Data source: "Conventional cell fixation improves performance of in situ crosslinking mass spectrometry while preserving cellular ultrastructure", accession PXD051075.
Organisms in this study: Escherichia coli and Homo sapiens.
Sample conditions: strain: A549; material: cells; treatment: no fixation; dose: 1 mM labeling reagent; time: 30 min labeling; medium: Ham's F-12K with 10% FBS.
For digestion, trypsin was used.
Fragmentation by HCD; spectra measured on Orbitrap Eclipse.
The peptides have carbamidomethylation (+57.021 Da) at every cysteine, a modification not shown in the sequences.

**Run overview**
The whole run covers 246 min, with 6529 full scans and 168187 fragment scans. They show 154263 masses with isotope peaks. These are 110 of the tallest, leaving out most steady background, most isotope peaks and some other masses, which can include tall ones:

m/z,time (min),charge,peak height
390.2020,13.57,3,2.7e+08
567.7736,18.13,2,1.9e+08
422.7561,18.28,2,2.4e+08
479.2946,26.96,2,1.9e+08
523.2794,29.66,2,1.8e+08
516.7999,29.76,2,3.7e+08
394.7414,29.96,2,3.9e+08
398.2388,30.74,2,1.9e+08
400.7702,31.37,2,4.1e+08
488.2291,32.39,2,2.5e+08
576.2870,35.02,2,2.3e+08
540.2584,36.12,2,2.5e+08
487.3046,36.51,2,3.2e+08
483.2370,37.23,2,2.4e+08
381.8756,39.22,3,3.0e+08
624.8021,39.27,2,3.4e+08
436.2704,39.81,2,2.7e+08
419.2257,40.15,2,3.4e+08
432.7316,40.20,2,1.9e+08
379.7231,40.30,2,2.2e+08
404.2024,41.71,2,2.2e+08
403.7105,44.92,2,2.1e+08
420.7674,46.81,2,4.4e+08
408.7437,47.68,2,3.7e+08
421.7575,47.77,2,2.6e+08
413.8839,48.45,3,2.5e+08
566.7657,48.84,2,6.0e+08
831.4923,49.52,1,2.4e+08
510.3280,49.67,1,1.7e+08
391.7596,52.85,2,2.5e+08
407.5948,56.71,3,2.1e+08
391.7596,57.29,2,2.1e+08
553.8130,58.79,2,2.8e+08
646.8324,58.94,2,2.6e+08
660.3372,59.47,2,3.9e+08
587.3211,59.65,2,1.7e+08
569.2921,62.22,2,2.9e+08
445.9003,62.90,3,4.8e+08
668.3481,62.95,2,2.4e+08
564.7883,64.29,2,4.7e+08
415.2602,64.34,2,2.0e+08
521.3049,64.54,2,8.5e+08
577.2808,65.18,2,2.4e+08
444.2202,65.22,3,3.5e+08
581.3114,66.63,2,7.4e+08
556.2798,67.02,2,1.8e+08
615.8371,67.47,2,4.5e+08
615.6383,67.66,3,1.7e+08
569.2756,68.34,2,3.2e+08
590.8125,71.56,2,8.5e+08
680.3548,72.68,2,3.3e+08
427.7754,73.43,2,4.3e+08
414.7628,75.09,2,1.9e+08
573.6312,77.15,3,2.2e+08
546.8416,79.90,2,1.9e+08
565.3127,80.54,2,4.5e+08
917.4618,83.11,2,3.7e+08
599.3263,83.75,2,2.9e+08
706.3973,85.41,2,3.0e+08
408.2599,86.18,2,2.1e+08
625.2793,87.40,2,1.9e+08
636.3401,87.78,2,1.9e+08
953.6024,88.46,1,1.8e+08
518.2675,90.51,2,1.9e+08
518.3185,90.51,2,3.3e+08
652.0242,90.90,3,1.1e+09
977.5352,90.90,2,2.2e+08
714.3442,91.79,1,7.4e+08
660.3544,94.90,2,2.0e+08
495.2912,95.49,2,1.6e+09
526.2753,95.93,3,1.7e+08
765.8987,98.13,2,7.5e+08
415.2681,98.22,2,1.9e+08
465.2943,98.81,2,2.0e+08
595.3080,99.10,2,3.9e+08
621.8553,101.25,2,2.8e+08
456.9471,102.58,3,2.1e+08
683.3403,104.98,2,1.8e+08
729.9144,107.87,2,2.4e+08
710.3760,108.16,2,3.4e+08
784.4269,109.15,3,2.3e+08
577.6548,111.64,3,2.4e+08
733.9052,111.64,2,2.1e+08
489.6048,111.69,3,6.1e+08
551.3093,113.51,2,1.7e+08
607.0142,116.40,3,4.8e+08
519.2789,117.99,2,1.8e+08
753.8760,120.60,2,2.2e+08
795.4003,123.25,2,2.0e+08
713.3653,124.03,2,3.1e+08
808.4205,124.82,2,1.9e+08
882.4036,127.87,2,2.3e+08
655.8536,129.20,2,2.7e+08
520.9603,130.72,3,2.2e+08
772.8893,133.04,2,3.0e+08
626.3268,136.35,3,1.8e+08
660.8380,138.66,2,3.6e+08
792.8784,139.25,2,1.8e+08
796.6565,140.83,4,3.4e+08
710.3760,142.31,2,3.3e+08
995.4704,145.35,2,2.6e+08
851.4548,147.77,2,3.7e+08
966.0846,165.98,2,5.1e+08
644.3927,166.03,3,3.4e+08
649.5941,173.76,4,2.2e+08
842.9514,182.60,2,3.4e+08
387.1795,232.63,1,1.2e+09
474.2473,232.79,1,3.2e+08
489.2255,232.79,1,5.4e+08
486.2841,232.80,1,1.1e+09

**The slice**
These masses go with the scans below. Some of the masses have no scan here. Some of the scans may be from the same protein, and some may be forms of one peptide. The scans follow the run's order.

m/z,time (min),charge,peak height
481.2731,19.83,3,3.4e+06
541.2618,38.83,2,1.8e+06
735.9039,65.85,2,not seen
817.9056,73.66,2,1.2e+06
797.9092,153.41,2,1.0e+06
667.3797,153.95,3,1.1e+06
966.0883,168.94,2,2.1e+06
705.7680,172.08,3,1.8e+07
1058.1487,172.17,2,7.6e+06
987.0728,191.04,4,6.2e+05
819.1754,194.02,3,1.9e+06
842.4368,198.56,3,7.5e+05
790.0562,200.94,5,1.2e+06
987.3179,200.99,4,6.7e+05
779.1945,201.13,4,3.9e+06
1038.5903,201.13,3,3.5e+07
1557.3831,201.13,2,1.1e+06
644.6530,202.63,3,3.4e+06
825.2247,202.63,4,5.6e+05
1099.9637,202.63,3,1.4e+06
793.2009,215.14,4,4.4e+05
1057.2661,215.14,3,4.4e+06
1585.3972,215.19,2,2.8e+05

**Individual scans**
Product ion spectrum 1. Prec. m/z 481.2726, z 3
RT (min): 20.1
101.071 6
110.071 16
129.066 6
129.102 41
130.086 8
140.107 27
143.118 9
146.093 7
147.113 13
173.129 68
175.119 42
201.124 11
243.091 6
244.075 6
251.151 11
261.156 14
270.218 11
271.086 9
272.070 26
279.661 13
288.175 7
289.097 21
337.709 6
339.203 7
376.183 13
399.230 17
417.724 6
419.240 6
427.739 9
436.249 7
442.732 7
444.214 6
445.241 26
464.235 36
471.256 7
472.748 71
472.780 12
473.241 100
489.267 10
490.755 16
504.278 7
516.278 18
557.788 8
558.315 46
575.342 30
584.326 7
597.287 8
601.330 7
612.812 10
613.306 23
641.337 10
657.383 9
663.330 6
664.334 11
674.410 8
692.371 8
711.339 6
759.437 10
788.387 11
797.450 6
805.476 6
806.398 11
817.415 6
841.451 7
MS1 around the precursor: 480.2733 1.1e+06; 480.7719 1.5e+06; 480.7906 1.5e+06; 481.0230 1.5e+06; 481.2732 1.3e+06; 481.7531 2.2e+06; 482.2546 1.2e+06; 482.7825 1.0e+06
Peak assignments: [(147.113, "y(1) +K"), (261.156, "y(3) +GG"), (445.241, "y(5) +PS"), (516.278, "y(6) +A"), (797.450, "y(8) +PK[Propionyl]"), (399.230, "y(8)(2+)"), (427.739, "y(9)(2+) +G"), (489.267, "b(5)"), (129.102, "y(1)-H2O"), (130.086, "y(1)-NH3"), (471.256, "b(5)-H2O")]
Rank 1: KTSATVGPK[Propionyl]APSGGK
Confidence: possible, 40%
Alternative assignments: none of these [possible, 60%]

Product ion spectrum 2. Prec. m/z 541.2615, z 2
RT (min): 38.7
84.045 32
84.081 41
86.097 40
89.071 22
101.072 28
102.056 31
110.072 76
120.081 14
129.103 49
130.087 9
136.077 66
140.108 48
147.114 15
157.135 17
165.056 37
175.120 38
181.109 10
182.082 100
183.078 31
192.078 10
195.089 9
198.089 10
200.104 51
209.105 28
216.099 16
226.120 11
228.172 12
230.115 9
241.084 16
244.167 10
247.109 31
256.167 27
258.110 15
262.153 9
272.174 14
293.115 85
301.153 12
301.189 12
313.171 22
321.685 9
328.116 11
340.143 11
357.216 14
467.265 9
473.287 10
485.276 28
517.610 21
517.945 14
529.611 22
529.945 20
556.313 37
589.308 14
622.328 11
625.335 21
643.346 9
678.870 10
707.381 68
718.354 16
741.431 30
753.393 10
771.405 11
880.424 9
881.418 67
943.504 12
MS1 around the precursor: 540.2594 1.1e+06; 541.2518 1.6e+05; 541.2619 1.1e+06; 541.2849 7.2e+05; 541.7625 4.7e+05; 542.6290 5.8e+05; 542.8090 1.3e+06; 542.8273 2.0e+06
Peak assignments: [(182.082, "y(1) +Y"), (256.167, "b(2) +K[Propionyl]A"), (357.216, "b(3) +T"), (485.276, "b(4) +Q"), (556.313, "b(5) +A"), (643.346, "b(6) +S"), (771.405, "b(7) +Q"), (293.115, "y(2)-H2O"), (467.265, "b(4)-H2O"), (625.335, "b(6)-H2O"), (313.171, "b(6)-H2O(2+)"), (753.393, "b(7)-H2O"), (157.135, "a(1)"), (228.172, "a(2)"), (301.153, "int(ATQ)"), (84.045, "immonium E-H2O"), (101.072, "immonium Q"), (102.056, "immonium E"), (136.077, "immonium Y")]
Rank 1: K[Propionyl]ATQASQEY
Confidence: possible, 60%
Alternative assignments: [Propionyl]-KATQASQEY [unlikely, 10%]; none of these [unlikely, 30%]

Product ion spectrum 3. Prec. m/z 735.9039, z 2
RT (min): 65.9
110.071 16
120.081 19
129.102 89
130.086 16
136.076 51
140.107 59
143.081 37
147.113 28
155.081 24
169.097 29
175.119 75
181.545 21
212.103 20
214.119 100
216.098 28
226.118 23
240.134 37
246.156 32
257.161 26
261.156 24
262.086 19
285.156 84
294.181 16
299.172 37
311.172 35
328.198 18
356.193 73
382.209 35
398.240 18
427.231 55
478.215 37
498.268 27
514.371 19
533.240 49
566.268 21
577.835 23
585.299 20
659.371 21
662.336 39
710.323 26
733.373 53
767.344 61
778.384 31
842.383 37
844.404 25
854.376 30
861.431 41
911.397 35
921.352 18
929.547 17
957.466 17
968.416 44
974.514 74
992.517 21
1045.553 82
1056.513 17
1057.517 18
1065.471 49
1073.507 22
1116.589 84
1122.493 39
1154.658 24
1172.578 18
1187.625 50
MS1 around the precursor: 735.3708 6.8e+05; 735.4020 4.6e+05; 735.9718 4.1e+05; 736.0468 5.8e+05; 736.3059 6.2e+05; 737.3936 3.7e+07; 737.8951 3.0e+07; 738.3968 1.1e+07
Peak assignments: nothing assigned
Rank 1: unassigned

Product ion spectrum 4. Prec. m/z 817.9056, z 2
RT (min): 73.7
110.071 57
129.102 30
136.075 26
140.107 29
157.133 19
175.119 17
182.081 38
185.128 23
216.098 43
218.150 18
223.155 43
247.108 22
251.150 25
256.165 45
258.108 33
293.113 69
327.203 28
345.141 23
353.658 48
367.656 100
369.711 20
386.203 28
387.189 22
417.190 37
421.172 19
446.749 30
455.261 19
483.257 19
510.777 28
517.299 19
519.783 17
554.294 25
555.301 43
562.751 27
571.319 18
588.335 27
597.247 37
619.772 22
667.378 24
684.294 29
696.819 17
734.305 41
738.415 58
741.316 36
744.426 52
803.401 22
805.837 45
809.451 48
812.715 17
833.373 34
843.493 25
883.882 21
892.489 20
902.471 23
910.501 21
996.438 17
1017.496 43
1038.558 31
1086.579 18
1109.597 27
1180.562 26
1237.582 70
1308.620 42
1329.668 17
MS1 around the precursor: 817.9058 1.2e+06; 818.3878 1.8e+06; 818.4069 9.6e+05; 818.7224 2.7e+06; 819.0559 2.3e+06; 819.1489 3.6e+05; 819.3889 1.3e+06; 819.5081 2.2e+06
Peak assignments: [(182.081, "y(1) +Y"), (597.247, "y(5)"), (554.294, "b(6)"), (738.415, "b(7) +K[Propionyl]"), (369.711, "b(7)(2+)"), (809.451, "b(8) +A"), (910.501, "b(9) +T"), (1038.558, "b(10) +Q"), (519.783, "b(10)(2+)"), (1109.597, "b(11) +A"), (555.301, "b(11)(2+)"), (293.113, "y(2)-H2O"), (421.172, "y(3)-H2O"), (892.489, "b(9)-H2O"), (446.749, "b(9)-H2O(2+)"), (510.777, "b(10)-H2O(2+)"), (345.141, "int(SQE)"), (386.203, "int(SGGK[Propionyl])"), (483.257, "int(PSGGK[Propionyl])"), (667.378, "int(PSGGK[Propionyl]K[Propionyl])"), (136.075, "immonium Y")]
Rank 1: APSGGK[Propionyl]K[Propionyl]ATQASQEY
Confidence: probable, 90%

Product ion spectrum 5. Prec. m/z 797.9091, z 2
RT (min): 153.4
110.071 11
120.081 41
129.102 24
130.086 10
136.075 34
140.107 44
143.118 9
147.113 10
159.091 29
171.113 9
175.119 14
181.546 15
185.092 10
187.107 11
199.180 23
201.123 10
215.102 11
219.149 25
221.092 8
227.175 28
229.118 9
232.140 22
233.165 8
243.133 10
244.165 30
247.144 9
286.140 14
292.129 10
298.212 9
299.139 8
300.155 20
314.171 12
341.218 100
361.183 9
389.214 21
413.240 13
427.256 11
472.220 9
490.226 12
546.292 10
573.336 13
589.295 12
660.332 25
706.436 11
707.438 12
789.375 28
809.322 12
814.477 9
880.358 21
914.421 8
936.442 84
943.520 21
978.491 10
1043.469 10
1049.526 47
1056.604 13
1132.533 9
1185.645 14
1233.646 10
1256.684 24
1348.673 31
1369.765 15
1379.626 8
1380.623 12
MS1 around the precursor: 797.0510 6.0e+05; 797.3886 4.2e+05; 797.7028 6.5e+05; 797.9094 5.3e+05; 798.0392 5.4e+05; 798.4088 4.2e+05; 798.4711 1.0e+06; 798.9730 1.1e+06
Peak assignments: [(175.119, "y(1) +R"), (232.140, "y(2) +G"), (361.183, "y(3) +E"), (490.226, "y(4) +E"), (589.295, "y(5) +V"), (660.332, "y(6) +A"), (789.375, "y(7) +E"), (936.442, "y(8) +F"), (1049.526, "y(9) +L"), (1233.646, "y(10) +K[Propionyl]"), (1348.673, "y(11) +D"), (247.144, "b(2) +FV"), (546.292, "b(4) +DK[Propionyl]"), (472.220, "y(4)-H2O"), (219.149, "a(2)"), (300.155, "int(EAV)"), (413.240, "int(DK[Propionyl]L)"), (120.081, "immonium F")]
Rank 1: FVDK[Propionyl]LFEAVEEGR
Confidence: probable, 90%

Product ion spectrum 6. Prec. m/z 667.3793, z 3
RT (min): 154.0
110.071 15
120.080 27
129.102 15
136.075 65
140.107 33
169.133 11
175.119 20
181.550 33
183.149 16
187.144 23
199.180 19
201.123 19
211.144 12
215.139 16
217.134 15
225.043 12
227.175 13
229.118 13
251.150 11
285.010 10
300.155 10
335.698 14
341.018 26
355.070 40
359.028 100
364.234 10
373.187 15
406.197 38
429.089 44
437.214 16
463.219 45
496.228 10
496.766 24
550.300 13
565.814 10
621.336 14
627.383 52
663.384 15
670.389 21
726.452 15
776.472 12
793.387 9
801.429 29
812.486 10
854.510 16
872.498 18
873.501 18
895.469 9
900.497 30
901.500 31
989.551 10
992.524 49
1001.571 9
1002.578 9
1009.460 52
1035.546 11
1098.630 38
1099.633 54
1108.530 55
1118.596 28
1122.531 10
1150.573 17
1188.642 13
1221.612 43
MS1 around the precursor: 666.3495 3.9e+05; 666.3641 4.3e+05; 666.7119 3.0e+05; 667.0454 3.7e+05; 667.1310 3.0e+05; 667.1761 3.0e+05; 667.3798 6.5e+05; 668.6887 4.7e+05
Peak assignments: [(175.119, "y(1) +R"), (627.383, "y(5)"), (726.452, "y(6) +V"), (854.510, "y(7) +Q"), (1001.571, "y(8) +F"), (1098.630, "y(9) +P"), (670.389, "b(5)"), (335.698, "b(5)(2+)"), (801.429, "b(6) +M"), (900.497, "b(7) +V"), (872.498, "a(7)"), (120.080, "immonium F"), (873.501, "a(7) 13C"), (901.500, "b(7) 13C"), (1002.578, "y(8) 13C"), (1099.633, "y(9) 13C")]
Rank 1: SRLEK[Propionyl]MVPFQVPEILR at M+2
Confidence: probable, 90%

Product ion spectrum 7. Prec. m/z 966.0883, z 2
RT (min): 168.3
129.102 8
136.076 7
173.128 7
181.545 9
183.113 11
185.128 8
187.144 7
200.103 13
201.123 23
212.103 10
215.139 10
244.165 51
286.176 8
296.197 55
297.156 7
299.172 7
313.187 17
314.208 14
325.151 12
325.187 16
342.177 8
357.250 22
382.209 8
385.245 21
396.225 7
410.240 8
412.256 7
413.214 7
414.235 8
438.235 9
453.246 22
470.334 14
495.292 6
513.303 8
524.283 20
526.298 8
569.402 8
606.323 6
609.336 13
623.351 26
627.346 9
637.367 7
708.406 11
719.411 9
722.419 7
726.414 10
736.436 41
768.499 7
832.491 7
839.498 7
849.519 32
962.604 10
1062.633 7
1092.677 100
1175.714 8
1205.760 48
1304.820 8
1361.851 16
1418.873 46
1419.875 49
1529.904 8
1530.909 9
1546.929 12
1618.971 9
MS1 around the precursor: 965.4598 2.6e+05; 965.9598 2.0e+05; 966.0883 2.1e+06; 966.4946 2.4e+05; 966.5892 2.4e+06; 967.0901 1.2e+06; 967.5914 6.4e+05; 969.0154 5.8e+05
Peak assignments: [(244.165, "y(2) +PK"), (357.250, "y(3) +L"), (470.334, "y(4) +L"), (569.402, "y(5) +V"), (768.499, "y(7) +QA"), (1092.677, "y(10) +PNI"), (1205.760, "y(11) +L"), (1304.820, "y(12) +V"), (1361.851, "y(13) +G"), (1418.873, "y(14) +G"), (1546.929, "y(15) +Q"), (201.123, "b(2) +VT"), (314.208, "b(3) +I"), (385.245, "b(4) +A"), (513.303, "b(5) +Q"), (627.346, "b(7) +GG"), (726.414, "b(8) +V"), (839.498, "b(9) +L"), (129.102, "y(1)-H2O"), (1529.904, "y(15)-NH3"), (183.113, "b(2)-H2O"), (296.197, "b(3)-H2O"), (495.292, "b(5)-H2O"), (609.336, "b(7)-H2O"), (708.406, "b(8)-H2O"), (173.128, "a(2)"), (185.128, "int(IA)"), (187.144, "int(TI-CO)"), (200.103, "int(AQ)"), (212.103, "int(PN)"), (215.139, "int(TI)"), (286.176, "int(TIA)"), (299.172, "int(QAV)"), (313.187, "int(IAQ)"), (325.187, "int(LPN)"), (342.177, "int(QGGV)"), (412.256, "int(IQAV)"), (414.235, "int(TIAQ)"), (453.246, "int(PNIQ)"), (524.283, "int(PNIQA)"), (623.351, "int(PNIQAV)"), (1419.875, "y(14) 13C"), (1530.909, "y(15)-NH3 13C")]
Rank 1: VTIAQGGVLPNIQAVLLPK
Confidence: confident, 99%

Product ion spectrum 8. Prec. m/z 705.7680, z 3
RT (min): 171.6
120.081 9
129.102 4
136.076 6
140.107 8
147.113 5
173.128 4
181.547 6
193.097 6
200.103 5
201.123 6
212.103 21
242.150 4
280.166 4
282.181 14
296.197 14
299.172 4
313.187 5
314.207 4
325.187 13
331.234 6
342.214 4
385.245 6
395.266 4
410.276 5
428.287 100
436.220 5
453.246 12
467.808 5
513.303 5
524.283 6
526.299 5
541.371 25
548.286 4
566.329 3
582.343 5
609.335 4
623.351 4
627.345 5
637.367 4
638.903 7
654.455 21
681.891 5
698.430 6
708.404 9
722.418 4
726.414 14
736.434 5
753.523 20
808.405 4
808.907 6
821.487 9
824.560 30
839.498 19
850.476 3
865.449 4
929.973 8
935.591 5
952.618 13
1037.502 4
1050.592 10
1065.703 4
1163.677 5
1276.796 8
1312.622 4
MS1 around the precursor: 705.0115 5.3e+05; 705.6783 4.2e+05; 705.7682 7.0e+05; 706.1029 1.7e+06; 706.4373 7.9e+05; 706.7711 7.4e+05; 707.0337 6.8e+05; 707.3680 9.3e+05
Compared with scan 7, the neutral mass is about 184.12 Da heavier. The peaks in common include scan 7's b(2), b(3), b(4), b(5), b(7), b(8) and b(9). Shifted by that mass: scan 7's y(2) to 428.287 (y(3) here), y(3) to 541.371 (y(4) here), y(4) to 654.455 (y(5) here), y(5) to 753.523 (y(6) here), y(7) to 952.618 (y(8) here).
Peak assignments: [(147.113, "y(1) +K"), (331.234, "y(2) +K[Propionyl]"), (428.287, "y(3) +P"), (541.371, "y(4) +L"), (654.455, "y(5) +L"), (753.523, "y(6) +V"), (824.560, "y(7) +A"), (952.618, "y(8) +Q"), (1065.703, "y(9) +I"), (1276.796, "y(11) +PN"), (638.903, "y(11)(2+)"), (201.123, "b(2) +VT"), (314.207, "b(3) +I"), (385.245, "b(4) +A"), (513.303, "b(5) +Q"), (627.345, "b(7) +GG"), (726.414, "b(8) +V"), (839.498, "b(9) +L"), (1050.592, "b(11) +PN"), (1163.677, "b(12) +I"), (129.102, "y(1)-H2O"), (410.276, "y(3)-H2O"), (935.591, "y(8)-NH3"), (296.197, "b(3)-H2O"), (609.335, "b(7)-H2O"), (708.404, "b(8)-H2O"), (821.487, "b(9)-H2O"), (173.128, "a(2)"), (200.103, "int(AQ)"), (212.103, "int(PN)"), (242.150, "int(IQ)"), (282.181, "int(PK[Propionyl])"), (299.172, "int(QAV)"), (313.187, "int(IAQ)"), (325.187, "int(LPN)"), (395.266, "int(LPK[Propionyl])"), (453.246, "int(PNIQ)"), (524.283, "int(PNIQA)"), (623.351, "int(PNIQAV)")]
Rank 1: VTIAQGGVLPNIQAVLLPK[Propionyl]K
Confidence: probable, 90%

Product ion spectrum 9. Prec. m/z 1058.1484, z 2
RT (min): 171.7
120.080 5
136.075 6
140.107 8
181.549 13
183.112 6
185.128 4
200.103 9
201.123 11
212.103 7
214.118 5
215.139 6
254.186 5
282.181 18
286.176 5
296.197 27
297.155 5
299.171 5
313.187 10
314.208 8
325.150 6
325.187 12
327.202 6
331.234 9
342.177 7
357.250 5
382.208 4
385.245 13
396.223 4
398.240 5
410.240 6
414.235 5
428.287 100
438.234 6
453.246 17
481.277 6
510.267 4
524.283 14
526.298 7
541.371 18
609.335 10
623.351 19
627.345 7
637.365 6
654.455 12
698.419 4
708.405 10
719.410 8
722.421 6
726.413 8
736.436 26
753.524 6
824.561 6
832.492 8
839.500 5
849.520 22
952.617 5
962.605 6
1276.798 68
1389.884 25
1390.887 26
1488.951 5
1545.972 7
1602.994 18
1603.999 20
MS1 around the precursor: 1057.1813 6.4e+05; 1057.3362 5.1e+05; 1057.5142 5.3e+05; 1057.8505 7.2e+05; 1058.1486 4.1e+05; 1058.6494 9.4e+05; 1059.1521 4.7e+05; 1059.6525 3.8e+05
Same neutral mass as scan 8, in a different charge state and at about the same time. Recurring here: scan 8's y(2), y(3), y(4), y(5), y(6), y(7), y(8) and y(11).
Peak assignments: [(331.234, "y(2) +K[Propionyl]K"), (428.287, "y(3) +P"), (541.371, "y(4) +L"), (654.455, "y(5) +L"), (753.524, "y(6) +V"), (824.561, "y(7) +A"), (952.617, "y(8) +Q"), (1276.798, "y(11) +PNI"), (1389.884, "y(12) +L"), (1488.951, "y(13) +V"), (1545.972, "y(14) +G"), (1602.994, "y(15) +G"), (201.123, "b(2) +VT"), (314.208, "b(3) +I"), (385.245, "b(4) +A"), (627.345, "b(7) +QGG"), (726.413, "b(8) +V"), (839.500, "b(9) +L"), (183.112, "b(2)-H2O"), (296.197, "b(3)-H2O"), (609.335, "b(7)-H2O"), (708.405, "b(8)-H2O"), (357.250, "a(4)"), (698.419, "a(8)"), (185.128, "int(IA)"), (200.103, "int(AQ)"), (212.103, "int(PN)"), (214.118, "int(GGV)"), (215.139, "int(TI)"), (254.186, "int(PK[Propionyl]-CO)"), (282.181, "int(PK[Propionyl])"), (286.176, "int(TIA)"), (299.171, "int(QAV)"), (313.187, "int(IAQ)"), (325.187, "int(LPN)"), (327.202, "int(GGVL)"), (342.177, "int(QGGV)"), (414.235, "int(TIAQ)"), (453.246, "int(PNIQ)"), (524.283, "int(PNIQA)"), (623.351, "int(PNIQAV)"), (1390.887, "y(12) 13C"), (1603.999, "y(15) 13C")]
Rank 1: VTIAQGGVLPNIQAVLLPK[Propionyl]K
Confidence: probable, 90%

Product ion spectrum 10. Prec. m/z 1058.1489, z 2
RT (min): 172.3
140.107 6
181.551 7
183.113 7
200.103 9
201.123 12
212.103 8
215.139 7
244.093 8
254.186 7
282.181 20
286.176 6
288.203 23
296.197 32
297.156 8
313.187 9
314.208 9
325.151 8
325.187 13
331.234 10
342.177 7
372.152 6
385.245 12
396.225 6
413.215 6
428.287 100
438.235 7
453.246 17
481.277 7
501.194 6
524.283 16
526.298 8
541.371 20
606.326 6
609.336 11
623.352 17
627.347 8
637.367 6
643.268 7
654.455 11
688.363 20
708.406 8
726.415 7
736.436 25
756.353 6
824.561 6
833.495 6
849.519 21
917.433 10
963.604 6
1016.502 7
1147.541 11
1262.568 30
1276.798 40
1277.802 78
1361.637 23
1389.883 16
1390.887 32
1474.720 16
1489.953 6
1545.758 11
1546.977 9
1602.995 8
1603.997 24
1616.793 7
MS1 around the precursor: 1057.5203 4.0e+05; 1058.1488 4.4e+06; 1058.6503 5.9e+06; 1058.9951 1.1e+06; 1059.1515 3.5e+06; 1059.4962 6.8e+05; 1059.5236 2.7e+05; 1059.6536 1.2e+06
The same precursor as scan 9. Recurring here: that scan's y(2), y(3), y(4), y(5), y(7), y(11), y(12) and y(15).
Peak assignments: [(331.234, "y(2) +K[Propionyl]K"), (428.287, "y(3) +P"), (541.371, "y(4) +L"), (654.455, "y(5) +L"), (824.561, "y(7) +AV"), (1276.798, "y(11)"), (1389.883, "y(12) +L"), (1602.995, "y(15) +GGV"), (201.123, "b(2) +VT"), (314.208, "b(3) +I"), (385.245, "b(4) +A"), (627.347, "b(7) +QGG"), (726.415, "b(8) +V"), (183.113, "b(2)-H2O"), (296.197, "b(3)-H2O"), (609.336, "b(7)-H2O"), (708.406, "b(8)-H2O"), (286.176, "int(TIA)"), (313.187, "int(IAQ)"), (325.187, "int(LPN)"), (342.177, "int(QGGV)"), (453.246, "int(PNIQ)"), (524.283, "int(PNIQA)"), (623.352, "int(PNIQAV)")]
Rank 1: VTIAQGGVLPNIQAVLLPK[Propionyl]K
Confidence: probable, 85%
Alternative assignments: none of these [unlikely, 15%]

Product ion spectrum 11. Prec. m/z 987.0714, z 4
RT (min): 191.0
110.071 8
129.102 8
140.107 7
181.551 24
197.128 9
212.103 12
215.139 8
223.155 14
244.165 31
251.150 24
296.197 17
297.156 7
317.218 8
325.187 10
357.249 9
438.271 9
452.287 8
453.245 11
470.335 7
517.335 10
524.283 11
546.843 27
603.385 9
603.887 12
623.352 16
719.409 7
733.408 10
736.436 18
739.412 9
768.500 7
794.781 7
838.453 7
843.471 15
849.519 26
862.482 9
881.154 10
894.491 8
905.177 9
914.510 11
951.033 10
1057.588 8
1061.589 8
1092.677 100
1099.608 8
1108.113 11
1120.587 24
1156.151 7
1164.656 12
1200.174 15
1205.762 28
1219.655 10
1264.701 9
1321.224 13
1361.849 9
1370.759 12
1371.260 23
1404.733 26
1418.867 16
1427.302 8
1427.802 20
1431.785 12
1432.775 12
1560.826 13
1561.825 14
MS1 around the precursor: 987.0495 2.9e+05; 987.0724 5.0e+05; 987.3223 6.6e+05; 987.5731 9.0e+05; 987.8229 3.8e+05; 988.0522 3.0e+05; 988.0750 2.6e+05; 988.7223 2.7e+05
Against scan 7, this peptide measures about 2014.09 Da heavier. The peaks in common include scan 7's y(2), y(3), y(4), y(7), y(10), y(11), y(13) and y(14).
Peak assignments: [(244.165, "y(2) +PK"), (357.249, "y(3) +L"), (470.335, "y(4) +L"), (768.500, "y(7) +QAV"), (1092.677, "y(10) +PNI"), (546.843, "y(10)(2+)"), (1205.762, "y(11) +L"), (603.385, "y(11)(2+)"), (1361.849, "y(13) +GV"), (1418.867, "y(14) +G"), (251.150, "b(2) +HL"), (1061.589, "b(9)"), (894.491, "b(15)(2+)"), (951.033, "b(16)(2+) +L"), (1057.588, "b(19)(2+) +GGV"), (1108.113, "b(20)(2+) +T"), (1164.656, "b(21)(2+) +I"), (1200.174, "b(22)(2+) +A"), (1321.224, "b(25)(2+) +QGG"), (881.154, "b(25)(3+)"), (1370.759, "b(26)(2+) +V"), (1427.302, "b(27)(2+) +L"), (129.102, "y(1)-H2O"), (1099.608, "b(20)-NH3(2+)"), (1156.151, "b(21)-NH3(2+)"), (223.155, "a(2)"), (212.103, "int(PN)"), (325.187, "int(LPN)"), (438.271, "int(LPNI)"), (453.245, "int(PNIQ)"), (524.283, "int(PNIQA)"), (623.352, "int(PNIQAV)"), (110.071, "immonium H"), (603.887, "y(11)(2+) 13C"), (1371.260, "b(26)(2+) 13C"), (1427.802, "b(27)(2+) 13C")]
Rank 1: HLQLAIRNDEELNKLLGGVTIAQGGVLPNIQAVLLPK
Confidence: confident, 99%
Probable second peptide in the scan: ITVVGVGQVGMACAISILGK (2+), giving b(2) 215.139, y(3) 317.218, y(5) 517.335, y(11) 1120.587, y(12) 1219.655, y(14) 1404.733, y(16) 1560.826

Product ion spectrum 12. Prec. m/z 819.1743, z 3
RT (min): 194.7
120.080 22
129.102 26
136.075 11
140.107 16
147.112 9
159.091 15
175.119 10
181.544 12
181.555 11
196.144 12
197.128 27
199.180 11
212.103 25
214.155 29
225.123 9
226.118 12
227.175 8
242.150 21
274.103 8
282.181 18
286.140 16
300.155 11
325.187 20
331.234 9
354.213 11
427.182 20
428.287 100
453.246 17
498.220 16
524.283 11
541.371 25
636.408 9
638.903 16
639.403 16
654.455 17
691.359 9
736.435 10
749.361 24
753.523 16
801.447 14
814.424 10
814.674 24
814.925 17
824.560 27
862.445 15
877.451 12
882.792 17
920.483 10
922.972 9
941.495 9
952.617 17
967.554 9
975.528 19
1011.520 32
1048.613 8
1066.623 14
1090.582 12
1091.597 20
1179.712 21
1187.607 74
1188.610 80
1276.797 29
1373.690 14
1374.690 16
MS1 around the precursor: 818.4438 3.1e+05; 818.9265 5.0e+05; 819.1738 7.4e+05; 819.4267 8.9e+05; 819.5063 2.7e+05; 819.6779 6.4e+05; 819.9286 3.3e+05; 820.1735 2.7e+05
Against scan 10, this peptide measures about 340.22 Da heavier. The peaks in common include that scan's y(2), y(3), y(4), y(5), y(7) and y(11). Moved by the same mass: scan 10's b(7) to 967.554 (b(11) here), b(8) to 1066.623 (b(12) here).
Peak assignments: [(147.112, "y(1) +K"), (331.234, "y(2) +K[Propionyl]"), (428.287, "y(3) +P"), (541.371, "y(4) +L"), (654.455, "y(5) +L"), (753.523, "y(6) +V"), (824.560, "y(7) +A"), (952.617, "y(8) +Q"), (1276.797, "y(11) +PNI"), (638.903, "y(11)(2+)"), (227.175, "b(2) +LL"), (967.554, "b(11)"), (1066.623, "b(12) +V"), (1179.712, "b(13) +L"), (129.102, "y(1)-H2O"), (636.408, "b(7)-H2O"), (1048.613, "b(12)-H2O"), (199.180, "a(2)"), (325.187, "int(LPN)"), (453.246, "int(PNIQ)"), (524.283, "int(PNIQA)"), (639.403, "y(11)(2+) 13C")]
Rank 1: LLGGVTIAQGGVLPNIQAVLLPK[Propionyl]K
Confidence: probable, 90%

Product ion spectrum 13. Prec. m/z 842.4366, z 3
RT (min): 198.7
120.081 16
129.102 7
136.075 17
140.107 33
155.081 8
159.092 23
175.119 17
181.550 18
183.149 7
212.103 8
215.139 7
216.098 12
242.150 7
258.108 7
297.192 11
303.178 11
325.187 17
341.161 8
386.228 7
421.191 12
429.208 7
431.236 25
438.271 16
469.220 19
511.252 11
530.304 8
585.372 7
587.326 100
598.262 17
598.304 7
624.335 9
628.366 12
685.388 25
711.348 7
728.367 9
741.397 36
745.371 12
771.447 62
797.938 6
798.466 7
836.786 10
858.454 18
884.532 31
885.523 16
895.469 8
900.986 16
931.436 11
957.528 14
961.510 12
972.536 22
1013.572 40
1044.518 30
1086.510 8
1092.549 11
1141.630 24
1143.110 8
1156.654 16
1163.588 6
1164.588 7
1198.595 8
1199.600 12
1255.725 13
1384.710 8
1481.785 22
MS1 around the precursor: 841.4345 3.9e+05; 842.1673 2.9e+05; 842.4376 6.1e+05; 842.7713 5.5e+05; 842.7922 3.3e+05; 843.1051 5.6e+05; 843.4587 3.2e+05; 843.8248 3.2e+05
Peak assignments: [(175.119, "y(1) +R"), (303.178, "y(2) +Q"), (431.236, "y(3) +Q"), (530.304, "y(4) +V"), (587.326, "y(5) +G"), (771.447, "y(6) +K[Propionyl]"), (386.228, "y(6)(2+)"), (884.532, "y(7) +I"), (1013.572, "y(8) +E"), (1141.630, "y(9) +Q"), (1481.785, "y(12) +PGW"), (741.397, "y(12)(2+)"), (797.938, "y(13)(2+) +L"), (511.252, "b(6)"), (624.335, "b(7) +L"), (931.436, "b(9) +CF"), (1044.518, "b(10) +L"), (1198.595, "b(12) +PG"), (155.081, "int(PG)"), (212.103, "int(PGG)"), (242.150, "int(K[Propionyl]G)"), (258.108, "int(QE)"), (325.187, "int(PGGI)"), (341.161, "int(PGW)"), (421.191, "int(LCF)"), (438.271, "int(PGGIL)"), (469.220, "int(PGWQ)"), (598.262, "int(PGWQE)"), (598.304, "int(PGGILC)"), (711.348, "int(PGWQEI)"), (120.081, "immonium F"), (159.092, "immonium W")]
Rank 1: GEPGGILCFLPGWQEIK[Propionyl]GVQQR
Confidence: probable, 90%

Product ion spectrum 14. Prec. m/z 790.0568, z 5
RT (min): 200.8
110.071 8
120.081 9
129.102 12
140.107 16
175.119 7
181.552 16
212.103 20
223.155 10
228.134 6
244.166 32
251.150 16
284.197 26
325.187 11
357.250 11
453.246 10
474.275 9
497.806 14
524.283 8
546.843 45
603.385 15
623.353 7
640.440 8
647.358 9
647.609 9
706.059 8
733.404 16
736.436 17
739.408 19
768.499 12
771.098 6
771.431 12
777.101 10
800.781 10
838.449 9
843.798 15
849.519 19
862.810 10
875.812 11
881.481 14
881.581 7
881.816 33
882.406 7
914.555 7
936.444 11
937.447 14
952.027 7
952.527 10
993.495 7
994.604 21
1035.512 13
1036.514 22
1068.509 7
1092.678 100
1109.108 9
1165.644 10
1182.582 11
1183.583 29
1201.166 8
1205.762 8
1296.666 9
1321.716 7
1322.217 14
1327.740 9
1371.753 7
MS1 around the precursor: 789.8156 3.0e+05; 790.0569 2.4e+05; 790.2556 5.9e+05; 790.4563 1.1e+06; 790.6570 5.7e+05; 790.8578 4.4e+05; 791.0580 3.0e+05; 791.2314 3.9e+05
Compared with scan 11, this peptide measures about 0.99 Da heavier. The peaks in common include scan 11's b(2), y(2), y(3), y(7), y(10), y(10)(2+), y(11) and y(11)(2+). Moved by the same mass, divided by the ion's charge: that scan's b(25)(2+) to 1321.716, b(25)(3+) to 881.481.
Peak assignments: [(244.166, "y(2) +PK"), (357.250, "y(3) +L"), (640.440, "y(6) +AVL"), (768.499, "y(7) +Q"), (881.581, "y(8) +I"), (1092.678, "y(10) +PN"), (546.843, "y(10)(2+)"), (1205.762, "y(11) +L"), (603.385, "y(11)(2+)"), (994.604, "y(20)(2+)"), (251.150, "b(2) +HL"), (474.275, "b(8)(2+)"), (838.449, "b(14)(2+)"), (739.408, "b(20)(3+)"), (777.101, "b(21)(3+) +I"), (800.781, "b(22)(3+) +A"), (1321.716, "b(25)(2+) +QGG"), (881.481, "b(25)(3+)"), (129.102, "y(1)-H2O"), (223.155, "a(2)"), (212.103, "int(PN)"), (228.134, "int(LN)"), (284.197, "int(LLG)"), (325.187, "int(LPN)"), (453.246, "int(PNIQ)"), (524.283, "int(PNIQA)"), (623.353, "int(PNIQAV)"), (110.071, "immonium H"), (881.816, "b(25)(3+) 13C"), (1322.217, "b(25)(2+) 13C")]
Rank 1: HLQLAIRN[Deamidated]DEELNKLLGGVTIAQGGVLPNIQAVLLPK
Confidence: possible, 55%
Alternative assignments: HLQLAIRNDEELN[Deamidated]KLLGGVTIAQGGVLPNIQAVLLPK [unlikely, 25%]; HLQ[Deamidated]LAIRNDEELNKLLGGVTIAQGGVLPNIQAVLLPK [unlikely, 5%]; none of these [unlikely, 15%]

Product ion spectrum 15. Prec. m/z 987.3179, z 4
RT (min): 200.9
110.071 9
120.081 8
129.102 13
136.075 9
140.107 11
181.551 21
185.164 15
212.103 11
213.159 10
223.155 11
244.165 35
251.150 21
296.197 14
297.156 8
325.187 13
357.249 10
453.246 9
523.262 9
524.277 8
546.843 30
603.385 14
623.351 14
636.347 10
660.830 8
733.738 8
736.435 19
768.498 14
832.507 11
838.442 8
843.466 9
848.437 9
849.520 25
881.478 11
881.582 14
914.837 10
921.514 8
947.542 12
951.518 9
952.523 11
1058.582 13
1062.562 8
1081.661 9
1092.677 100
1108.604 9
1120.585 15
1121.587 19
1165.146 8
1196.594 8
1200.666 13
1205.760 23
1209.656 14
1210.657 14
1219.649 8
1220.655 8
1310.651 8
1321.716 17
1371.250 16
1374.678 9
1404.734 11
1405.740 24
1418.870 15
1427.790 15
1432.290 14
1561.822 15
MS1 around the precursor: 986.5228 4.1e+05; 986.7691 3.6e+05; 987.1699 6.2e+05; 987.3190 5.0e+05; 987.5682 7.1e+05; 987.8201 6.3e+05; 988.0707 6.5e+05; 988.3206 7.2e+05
Compared with scan 11, the neutral mass is about 0.99 Da heavier. Recurring here: that scan's y(2), y(3), y(7), y(10), y(10)(2+), y(11), y(11)(2+) and y(14). Moved by the same mass, divided by the ion's charge: that scan's b(9) to 1062.562, b(16)(2+) to 951.518, b(20)(2+) to 1108.604, b(21)(2+) to 1165.146, b(22)(2+) to 1200.666.
Peak assignments: [(244.165, "y(2) +PK"), (357.249, "y(3) +L"), (768.498, "y(7)"), (881.582, "y(8) +I"), (1092.677, "y(10) +PN"), (546.843, "y(10)(2+)"), (1205.760, "y(11) +L"), (603.385, "y(11)(2+)"), (1418.870, "y(14) +GGV"), (251.150, "b(2) +HL"), (832.507, "b(7)"), (947.542, "b(8) +N[Deamidated]"), (1062.562, "b(9) +D"), (660.830, "b(11)(2+) +EE"), (838.442, "b(14)(2+) +LNK"), (951.518, "b(16)(2+) +LL"), (1108.604, "b(20)(2+)"), (1165.146, "b(21)(2+) +I"), (1200.666, "b(22)(2+) +A"), (843.466, "b(23)(3+) +Q"), (1321.716, "b(25)(2+) +GG"), (881.478, "b(25)(3+)"), (1371.250, "b(26)(2+) +V"), (1427.790, "b(27)(2+) +L"), (129.102, "y(1)-H2O"), (223.155, "a(2)"), (185.164, "int(VL-CO)"), (212.103, "int(PN)"), (213.159, "int(VL)"), (325.187, "int(LPN)"), (453.246, "int(PNIQ)"), (623.351, "int(PNIQAV)"), (110.071, "immonium H")]
Rank 1: HLQLAIRN[Deamidated]DEELNKLLGGVTIAQGGVLPNIQAVLLPK
Confidence: probable, 95%

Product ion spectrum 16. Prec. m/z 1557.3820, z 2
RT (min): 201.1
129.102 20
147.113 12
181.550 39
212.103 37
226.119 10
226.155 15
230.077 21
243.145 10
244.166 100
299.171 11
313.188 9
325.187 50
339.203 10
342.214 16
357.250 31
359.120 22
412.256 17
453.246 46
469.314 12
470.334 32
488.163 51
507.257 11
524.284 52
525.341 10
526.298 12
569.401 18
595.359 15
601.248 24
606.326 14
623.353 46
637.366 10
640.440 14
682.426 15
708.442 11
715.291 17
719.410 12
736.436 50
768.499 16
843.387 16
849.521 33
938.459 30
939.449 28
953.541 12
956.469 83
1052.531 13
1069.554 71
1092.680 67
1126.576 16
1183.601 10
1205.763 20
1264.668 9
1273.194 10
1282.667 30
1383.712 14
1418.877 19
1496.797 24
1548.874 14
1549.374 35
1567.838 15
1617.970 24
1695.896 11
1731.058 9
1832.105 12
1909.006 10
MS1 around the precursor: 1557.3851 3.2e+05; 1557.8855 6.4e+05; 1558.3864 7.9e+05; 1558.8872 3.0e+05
Against scan 11, this peptide measures about 831.51 Da lighter. Shared peaks include scan 11's y(2), y(3), y(4), y(7), y(10), y(11) and y(14). Moved by the same mass: that scan's b(9) to 230.077 (b(2) here).
Peak assignments: [(147.113, "y(1) +K"), (244.166, "y(2) +P"), (357.250, "y(3) +L"), (470.334, "y(4) +L"), (569.401, "y(5) +V"), (640.440, "y(6) +A"), (768.499, "y(7) +Q"), (1092.680, "y(10) +PNI"), (1205.763, "y(11) +L"), (1418.877, "y(14) +GGV"), (1617.970, "y(16) +AQ"), (1731.058, "y(17) +I"), (1832.105, "y(18) +T"), (230.077, "b(2) +ND"), (359.120, "b(3) +E"), (488.163, "b(4) +E"), (601.248, "b(5) +L"), (715.291, "b(6) +N"), (843.387, "b(7) +K"), (956.469, "b(8) +L"), (1069.554, "b(9) +L"), (1126.576, "b(10) +G"), (1183.601, "b(11) +G"), (1282.667, "b(12) +V"), (1383.712, "b(13) +T"), (1496.797, "b(14) +I"), (1567.838, "b(15) +A"), (1695.896, "b(16) +Q"), (1909.006, "b(19) +GGV"), (1273.194, "b(25)(2+)"), (129.102, "y(1)-H2O"), (226.155, "y(2)-H2O"), (938.459, "b(8)-H2O"), (939.449, "b(8)-NH3"), (1052.531, "b(9)-NH3"), (1548.874, "prec-NH3(2+)"), (212.103, "int(PN)"), (243.145, "int(NK)"), (299.171, "int(QAV)"), (313.188, "int(IAQ)"), (325.187, "int(LPN)"), (412.256, "int(IQAV)"), (453.246, "int(PNIQ)"), (469.314, "int(LNKL)"), (524.284, "int(PNIQA)"), (623.353, "int(PNIQAV)"), (1549.374, "prec-NH3(2+) 13C")]
Rank 1: NDEELNKLLGGVTIAQGGVLPNIQAVLLPK
Confidence: confident, 99%

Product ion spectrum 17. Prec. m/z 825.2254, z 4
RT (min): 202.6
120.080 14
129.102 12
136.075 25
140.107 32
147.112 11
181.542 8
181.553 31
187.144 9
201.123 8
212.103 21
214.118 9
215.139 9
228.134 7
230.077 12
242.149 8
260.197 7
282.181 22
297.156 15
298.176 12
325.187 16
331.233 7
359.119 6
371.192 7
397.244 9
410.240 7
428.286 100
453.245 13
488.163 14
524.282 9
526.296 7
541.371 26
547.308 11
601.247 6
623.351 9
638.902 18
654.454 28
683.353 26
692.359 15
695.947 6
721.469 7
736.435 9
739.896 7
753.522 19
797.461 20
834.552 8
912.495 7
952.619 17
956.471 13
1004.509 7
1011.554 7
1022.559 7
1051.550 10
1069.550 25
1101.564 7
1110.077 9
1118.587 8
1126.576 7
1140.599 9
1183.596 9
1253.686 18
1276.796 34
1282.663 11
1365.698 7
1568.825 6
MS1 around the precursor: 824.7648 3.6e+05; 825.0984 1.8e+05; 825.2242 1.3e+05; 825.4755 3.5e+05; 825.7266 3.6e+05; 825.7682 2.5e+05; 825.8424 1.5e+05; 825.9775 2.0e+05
Against scan 12, this peptide measures about 842.37 Da heavier. The peaks in common include scan 12's y(2), y(3), y(4), y(5), y(6), y(8), y(11) and y(11)(2+). Moved by the same mass: that scan's b(2) to 1069.550 (b(9) here).
Peak assignments: [(147.112, "y(1) +K"), (331.233, "y(2) +K[Propionyl]"), (428.286, "y(3) +P"), (541.371, "y(4) +L"), (654.454, "y(5) +L"), (753.522, "y(6) +V"), (952.619, "y(8) +QA"), (1276.796, "y(11) +PNI"), (638.902, "y(11)(2+)"), (230.077, "b(2) +ND"), (359.119, "b(3) +E"), (488.163, "b(4) +E"), (601.247, "b(5) +L"), (956.471, "b(8) +NKL"), (1069.550, "b(9) +L"), (1126.576, "b(10) +G"), (1183.596, "b(11) +G"), (1282.663, "b(12) +V"), (692.359, "b(13)(2+) +T"), (1011.554, "b(20)(2+)"), (129.102, "y(1)-H2O"), (1051.550, "b(9)-H2O"), (1365.698, "b(13)-H2O"), (683.353, "b(13)-H2O(2+)"), (739.896, "b(14)-H2O(2+)"), (187.144, "int(TI-CO)"), (201.123, "int(VT)"), (212.103, "int(PN)"), (214.118, "int(GGV)"), (215.139, "int(TI)"), (228.134, "int(LN)"), (242.149, "int(IQ)"), (282.181, "int(PK[Propionyl])"), (325.187, "int(LPN)"), (453.245, "int(PNIQ)"), (524.282, "int(PNIQA)"), (623.351, "int(PNIQAV)")]
Rank 1: NDEELNKLLGGVTIAQGGVLPNIQAVLLPK[Propionyl]K
Confidence: probable, 90%

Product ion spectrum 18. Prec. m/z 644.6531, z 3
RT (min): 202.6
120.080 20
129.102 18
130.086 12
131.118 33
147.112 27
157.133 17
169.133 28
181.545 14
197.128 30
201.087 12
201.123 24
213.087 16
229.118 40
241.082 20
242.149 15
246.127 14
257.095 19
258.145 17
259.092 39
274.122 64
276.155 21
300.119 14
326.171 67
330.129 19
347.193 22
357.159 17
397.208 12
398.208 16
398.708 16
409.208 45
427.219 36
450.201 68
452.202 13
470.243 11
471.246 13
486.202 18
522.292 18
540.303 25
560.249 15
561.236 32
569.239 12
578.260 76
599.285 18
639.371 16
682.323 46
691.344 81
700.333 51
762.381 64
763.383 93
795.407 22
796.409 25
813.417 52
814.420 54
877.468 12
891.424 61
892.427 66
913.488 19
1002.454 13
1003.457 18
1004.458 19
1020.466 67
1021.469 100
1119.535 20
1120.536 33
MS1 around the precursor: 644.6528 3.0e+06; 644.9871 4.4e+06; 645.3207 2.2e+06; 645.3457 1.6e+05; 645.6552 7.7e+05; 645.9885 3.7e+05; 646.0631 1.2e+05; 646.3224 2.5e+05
Peak assignments: [(1020.466, "y(11)"), (1119.535, "y(12) +V"), (813.417, "b(8)"), (1002.454, "y(11)-H2O"), (1003.457, "y(11)-NH3"), (795.407, "b(8)-H2O"), (814.420, "b(8) 13C"), (1004.458, "y(11)-NH3 13C")]
Rank 1: NLEQLGGTVTNPGGSGTSSR
Confidence: possible, 60%
Alternative assignments: QERHMTAHIRTHTGEK [unlikely, 5%]; none of these [unlikely, 35%]

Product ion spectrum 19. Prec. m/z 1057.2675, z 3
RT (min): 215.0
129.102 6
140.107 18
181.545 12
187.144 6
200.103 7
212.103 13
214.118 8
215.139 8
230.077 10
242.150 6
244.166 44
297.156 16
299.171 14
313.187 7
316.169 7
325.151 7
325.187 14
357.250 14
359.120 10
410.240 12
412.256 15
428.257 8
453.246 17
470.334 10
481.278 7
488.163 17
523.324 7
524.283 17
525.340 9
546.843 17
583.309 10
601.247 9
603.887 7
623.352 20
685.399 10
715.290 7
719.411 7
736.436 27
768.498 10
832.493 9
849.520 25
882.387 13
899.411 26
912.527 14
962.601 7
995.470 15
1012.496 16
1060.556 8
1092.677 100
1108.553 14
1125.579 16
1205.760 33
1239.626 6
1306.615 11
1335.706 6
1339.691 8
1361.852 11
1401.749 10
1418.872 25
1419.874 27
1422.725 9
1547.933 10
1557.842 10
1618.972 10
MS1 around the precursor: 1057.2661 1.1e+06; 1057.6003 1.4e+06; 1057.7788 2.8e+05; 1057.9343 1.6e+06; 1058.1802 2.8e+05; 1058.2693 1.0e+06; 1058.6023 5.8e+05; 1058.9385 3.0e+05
Against scan 16, the neutral mass is about 56.03 Da heavier. The peaks in common include scan 16's b(6), y(2), y(3), y(4), y(7), y(10), y(11) and y(14). Moved by the same mass: scan 16's b(7) to 899.411, b(8) to 1012.496, b(9) to 1125.579, b(11) to 1239.626.
Peak assignments: [(244.166, "y(2) +PK"), (357.250, "y(3) +L"), (470.334, "y(4) +L"), (768.498, "y(7) +QAV"), (1092.677, "y(10) +PNI"), (546.843, "y(10)(2+)"), (1205.760, "y(11) +L"), (1361.852, "y(13) +GV"), (1418.872, "y(14) +G"), (230.077, "b(2) +ND"), (359.120, "b(3) +E"), (488.163, "b(4) +E"), (601.247, "b(5) +L"), (715.290, "b(6) +N"), (899.411, "b(7) +K[Propionyl]"), (1012.496, "b(8) +L"), (1125.579, "b(9) +L"), (1239.626, "b(11) +GG"), (129.102, "y(1)-H2O"), (882.387, "b(7)-NH3"), (995.470, "b(8)-NH3"), (1108.553, "b(9)-NH3"), (187.144, "int(TI-CO)"), (200.103, "int(AQ)"), (212.103, "int(PN)"), (214.118, "int(GGV)"), (215.139, "int(TI)"), (242.150, "int(IQ)"), (299.171, "int(NK[Propionyl])"), (313.187, "int(IAQ)"), (325.187, "int(LPN)"), (412.256, "int(LNK[Propionyl])"), (453.246, "int(PNIQ)"), (524.283, "int(PNIQA)"), (525.340, "int(LNK[Propionyl]L)"), (623.352, "int(PNIQAV)"), (1419.874, "y(14) 13C")]
Rank 1: NDEELNK[Propionyl]LLGGVTIAQGGVLPNIQAVLLPK
Confidence: probable, 90%

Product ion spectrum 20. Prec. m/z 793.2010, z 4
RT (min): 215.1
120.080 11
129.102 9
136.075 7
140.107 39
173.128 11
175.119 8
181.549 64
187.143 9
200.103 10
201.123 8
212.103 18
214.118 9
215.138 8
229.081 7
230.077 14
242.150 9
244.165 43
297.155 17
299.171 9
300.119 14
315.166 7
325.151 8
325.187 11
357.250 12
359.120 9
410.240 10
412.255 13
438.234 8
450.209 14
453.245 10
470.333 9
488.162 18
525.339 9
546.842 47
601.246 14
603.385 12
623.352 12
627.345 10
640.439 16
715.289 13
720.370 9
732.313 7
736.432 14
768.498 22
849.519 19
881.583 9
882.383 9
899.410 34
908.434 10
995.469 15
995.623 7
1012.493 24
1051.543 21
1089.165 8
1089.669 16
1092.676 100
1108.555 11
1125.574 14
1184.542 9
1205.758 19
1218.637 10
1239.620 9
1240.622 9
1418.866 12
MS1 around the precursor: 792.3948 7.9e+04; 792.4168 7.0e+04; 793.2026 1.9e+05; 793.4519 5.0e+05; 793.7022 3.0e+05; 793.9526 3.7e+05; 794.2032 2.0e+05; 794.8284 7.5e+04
Same neutral mass as scan 19, at another charge and at about the same time. Shared peaks include scan 19's y(2), y(3), y(4), y(7), y(10), y(10)(2+), y(11) and y(14).
Peak assignments: [(244.165, "y(2) +PK"), (357.250, "y(3) +L"), (470.333, "y(4) +L"), (640.439, "y(6) +AV"), (768.498, "y(7) +Q"), (881.583, "y(8) +I"), (995.623, "y(9) +N"), (1092.676, "y(10) +P"), (546.842, "y(10)(2+)"), (1205.758, "y(11) +L"), (603.385, "y(11)(2+)"), (1418.866, "y(14) +GGV"), (230.077, "b(2) +ND"), (359.120, "b(3) +E"), (488.162, "b(4) +E"), (601.246, "b(5) +L"), (715.289, "b(6) +N"), (899.410, "b(7) +K[Propionyl]"), (450.209, "b(7)(2+)"), (1012.493, "b(8) +L"), (1125.574, "b(9) +L"), (1239.620, "b(11) +GG"), (720.370, "b(13)(2+) +VT"), (129.102, "y(1)-H2O"), (882.383, "b(7)-NH3"), (995.469, "b(8)-NH3"), (1108.555, "b(9)-NH3"), (173.128, "int(VT-CO)"), (187.143, "int(TI-CO)"), (200.103, "int(AQ)"), (201.123, "int(VT)"), (212.103, "int(PN)"), (214.118, "int(GGV)"), (215.138, "int(TI)"), (242.150, "int(IQ)"), (299.171, "int(NK[Propionyl])"), (315.166, "int(GGVT)"), (325.187, "int(LPN)"), (412.255, "int(LNK[Propionyl])"), (453.245, "int(PNIQ)"), (525.339, "int(LNK[Propionyl]L)"), (623.352, "int(PNIQAV)"), (1240.622, "b(11) 13C")]
Rank 1: NDEELNK[Propionyl]LLGGVTIAQGGVLPNIQAVLLPK
Confidence: probable, 90%

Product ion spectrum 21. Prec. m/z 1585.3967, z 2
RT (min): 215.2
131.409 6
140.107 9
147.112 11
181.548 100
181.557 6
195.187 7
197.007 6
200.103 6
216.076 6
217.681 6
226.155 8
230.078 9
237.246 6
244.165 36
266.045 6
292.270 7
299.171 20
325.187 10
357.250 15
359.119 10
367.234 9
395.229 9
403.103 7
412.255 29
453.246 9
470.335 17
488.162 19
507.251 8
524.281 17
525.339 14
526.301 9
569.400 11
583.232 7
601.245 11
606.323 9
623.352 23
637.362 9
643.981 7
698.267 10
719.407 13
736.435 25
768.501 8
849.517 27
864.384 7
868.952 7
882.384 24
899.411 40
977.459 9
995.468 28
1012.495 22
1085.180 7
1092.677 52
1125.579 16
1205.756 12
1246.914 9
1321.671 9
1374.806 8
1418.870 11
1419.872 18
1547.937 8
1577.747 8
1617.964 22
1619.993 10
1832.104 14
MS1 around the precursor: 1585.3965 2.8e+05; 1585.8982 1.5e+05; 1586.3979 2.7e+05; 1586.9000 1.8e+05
Same neutral mass as scan 19, in a different charge state and at about the same time. Shared peaks include that scan's b(9), y(2), y(3), y(4), y(7), y(10), y(11) and y(14).
Peak assignments: [(147.112, "y(1) +K"), (244.165, "y(2) +P"), (357.250, "y(3) +L"), (470.335, "y(4) +L"), (569.400, "y(5) +V"), (768.501, "y(7) +QA"), (1092.677, "y(10) +PNI"), (1205.756, "y(11) +L"), (1418.870, "y(14) +GGV"), (1617.964, "y(16) +AQ"), (1832.104, "y(18) +TI"), (230.078, "b(2) +ND"), (359.119, "b(3) +E"), (488.162, "b(4) +E"), (601.245, "b(5) +L"), (899.411, "b(7) +NK[Propionyl]"), (1012.495, "b(8) +L"), (1125.579, "b(9) +L"), (226.155, "y(2)-H2O"), (583.232, "b(5)-H2O"), (698.267, "b(6)-NH3"), (882.384, "b(7)-NH3"), (995.468, "b(8)-NH3"), (1321.671, "b(12)-NH3"), (200.103, "int(AQ)"), (299.171, "int(NK[Propionyl])"), (325.187, "int(LPN)"), (367.234, "int(GVLP)"), (412.255, "int(LNK[Propionyl])"), (453.246, "int(PNIQ)"), (524.281, "int(PNIQA)"), (525.339, "int(LNK[Propionyl]L)"), (623.352, "int(PNIQAV)"), (1419.872, "y(14) 13C")]
Rank 1: NDEELNK[Propionyl]LLGGVTIAQGGVLPNIQAVLLPK
Confidence: probable, 90%

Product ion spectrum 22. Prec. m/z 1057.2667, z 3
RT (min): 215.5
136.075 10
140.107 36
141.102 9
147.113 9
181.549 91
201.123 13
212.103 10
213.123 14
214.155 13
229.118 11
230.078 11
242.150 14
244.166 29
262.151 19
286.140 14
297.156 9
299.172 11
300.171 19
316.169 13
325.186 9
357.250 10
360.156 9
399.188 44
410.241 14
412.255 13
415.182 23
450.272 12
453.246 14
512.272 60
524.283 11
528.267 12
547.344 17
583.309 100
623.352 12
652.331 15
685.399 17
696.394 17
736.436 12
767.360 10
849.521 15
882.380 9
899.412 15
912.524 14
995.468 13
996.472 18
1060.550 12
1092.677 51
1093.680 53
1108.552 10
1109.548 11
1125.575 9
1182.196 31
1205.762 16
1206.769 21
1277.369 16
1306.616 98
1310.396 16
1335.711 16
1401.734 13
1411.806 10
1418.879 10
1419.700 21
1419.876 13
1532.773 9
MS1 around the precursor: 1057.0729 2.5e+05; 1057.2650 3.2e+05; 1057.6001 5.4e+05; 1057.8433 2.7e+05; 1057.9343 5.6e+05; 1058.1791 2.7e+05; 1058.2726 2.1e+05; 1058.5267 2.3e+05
Peak assignments: [(147.113, "y(1) +K"), (244.166, "y(2) +P"), (357.250, "y(3) +L"), (1092.677, "y(10)"), (1205.762, "y(11) +L"), (1418.879, "y(14) +GGV"), (230.078, "b(2) +ND"), (899.412, "b(7)"), (1125.575, "b(9) +LL"), (882.380, "b(7)-NH3"), (995.468, "b(8)-NH3"), (1108.552, "b(9)-NH3"), (1093.680, "y(10) 13C"), (1109.548, "b(9)-NH3 13C"), (1206.769, "y(11) 13C"), (1419.876, "y(14) 13C")]
Rank 1: NDEELNK[Propionyl]LLGGVTIAQGGVLPNIQAVLLPK
Confidence: possible, 40%
Alternative assignments: none of these [possible, 60%]

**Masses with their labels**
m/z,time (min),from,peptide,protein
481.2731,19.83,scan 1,KTSATVGPK[Propionyl]APSGGK (only a guess),"H2AX, if the peptide is right"
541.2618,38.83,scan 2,K[Propionyl]ATQASQEY (uncertain),"H2AX, if the peptide is right"
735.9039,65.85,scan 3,unknown,-
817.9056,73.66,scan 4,APSGGK[Propionyl]K[Propionyl]ATQASQEY,H2AX
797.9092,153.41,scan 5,FVDK[Propionyl]LFEAVEEGR,PRPF3
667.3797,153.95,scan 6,SRLEK[Propionyl]MVPFQVPEILR at M+2,DHX30
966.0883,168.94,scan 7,VTIAQGGVLPNIQAVLLPK,H2AX (or a close relative)
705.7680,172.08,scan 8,VTIAQGGVLPNIQAVLLPK[Propionyl]K,H2AX (or a close relative)
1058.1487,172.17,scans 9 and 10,VTIAQGGVLPNIQAVLLPK[Propionyl]K,H2AX (or a close relative)
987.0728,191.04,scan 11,HLQLAIRNDEELNKLLGGVTIAQGGVLPNIQAVLLPK,H2AX (or a close relative)
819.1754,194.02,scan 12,LLGGVTIAQGGVLPNIQAVLLPK[Propionyl]K,H2AX (or a close relative)
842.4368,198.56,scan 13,GEPGGILCFLPGWQEIK[Propionyl]GVQQR,DHX30
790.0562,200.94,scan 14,HLQLAIRN[Deamidated]DEELNKLLGGVTIAQGGVLPNIQAVLLPK (uncertain),"H2AX (or a close relative), if the peptide is right"
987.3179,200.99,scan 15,HLQLAIRN[Deamidated]DEELNKLLGGVTIAQGGVLPNIQAVLLPK,H2AX (or a close relative)
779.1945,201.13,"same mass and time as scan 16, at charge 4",NDEELNKLLGGVTIAQGGVLPNIQAVLLPK,H2AX (or a close relative)
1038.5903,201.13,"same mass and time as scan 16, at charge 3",NDEELNKLLGGVTIAQGGVLPNIQAVLLPK,H2AX (or a close relative)
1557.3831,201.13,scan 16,NDEELNKLLGGVTIAQGGVLPNIQAVLLPK,H2AX (or a close relative)
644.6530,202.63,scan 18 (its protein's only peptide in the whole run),NLEQLGGTVTNPGGSGTSSR (uncertain),"STXBP2, if the peptide is right (rests on one peptide)"
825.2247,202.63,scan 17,NDEELNKLLGGVTIAQGGVLPNIQAVLLPK[Propionyl]K,H2AX (or a close relative)
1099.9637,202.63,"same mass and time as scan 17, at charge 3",NDEELNKLLGGVTIAQGGVLPNIQAVLLPK[Propionyl]K,H2AX (or a close relative)
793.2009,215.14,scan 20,NDEELNK[Propionyl]LLGGVTIAQGGVLPNIQAVLLPK,H2AX (or a close relative)
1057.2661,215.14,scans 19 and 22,NDEELNK[Propionyl]LLGGVTIAQGGVLPNIQAVLLPK,H2AX (or a close relative)
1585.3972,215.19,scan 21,NDEELNK[Propionyl]LLGGVTIAQGGVLPNIQAVLLPK,H2AX (or a close relative)

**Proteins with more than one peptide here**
- Scans 4, 7, 8, 9, 10, 11, 12, 15, 16, 17, 19, 20 and 21: 7 peptides of Histone H2AX (H2AX, P16104). These scans cover residues 83-120 and 129-143 of its 143 residues. 6 of the peptides could also come from a close relative. Scans 1, 2, 14 and 22 may belong here too.
- Scans 6 and 13: 2 peptides of ATP-dependent RNA helicase DHX30 (DHX30, Q7L2E3). These scans cover residues 666-687 and 798-813 of its 1194 residues.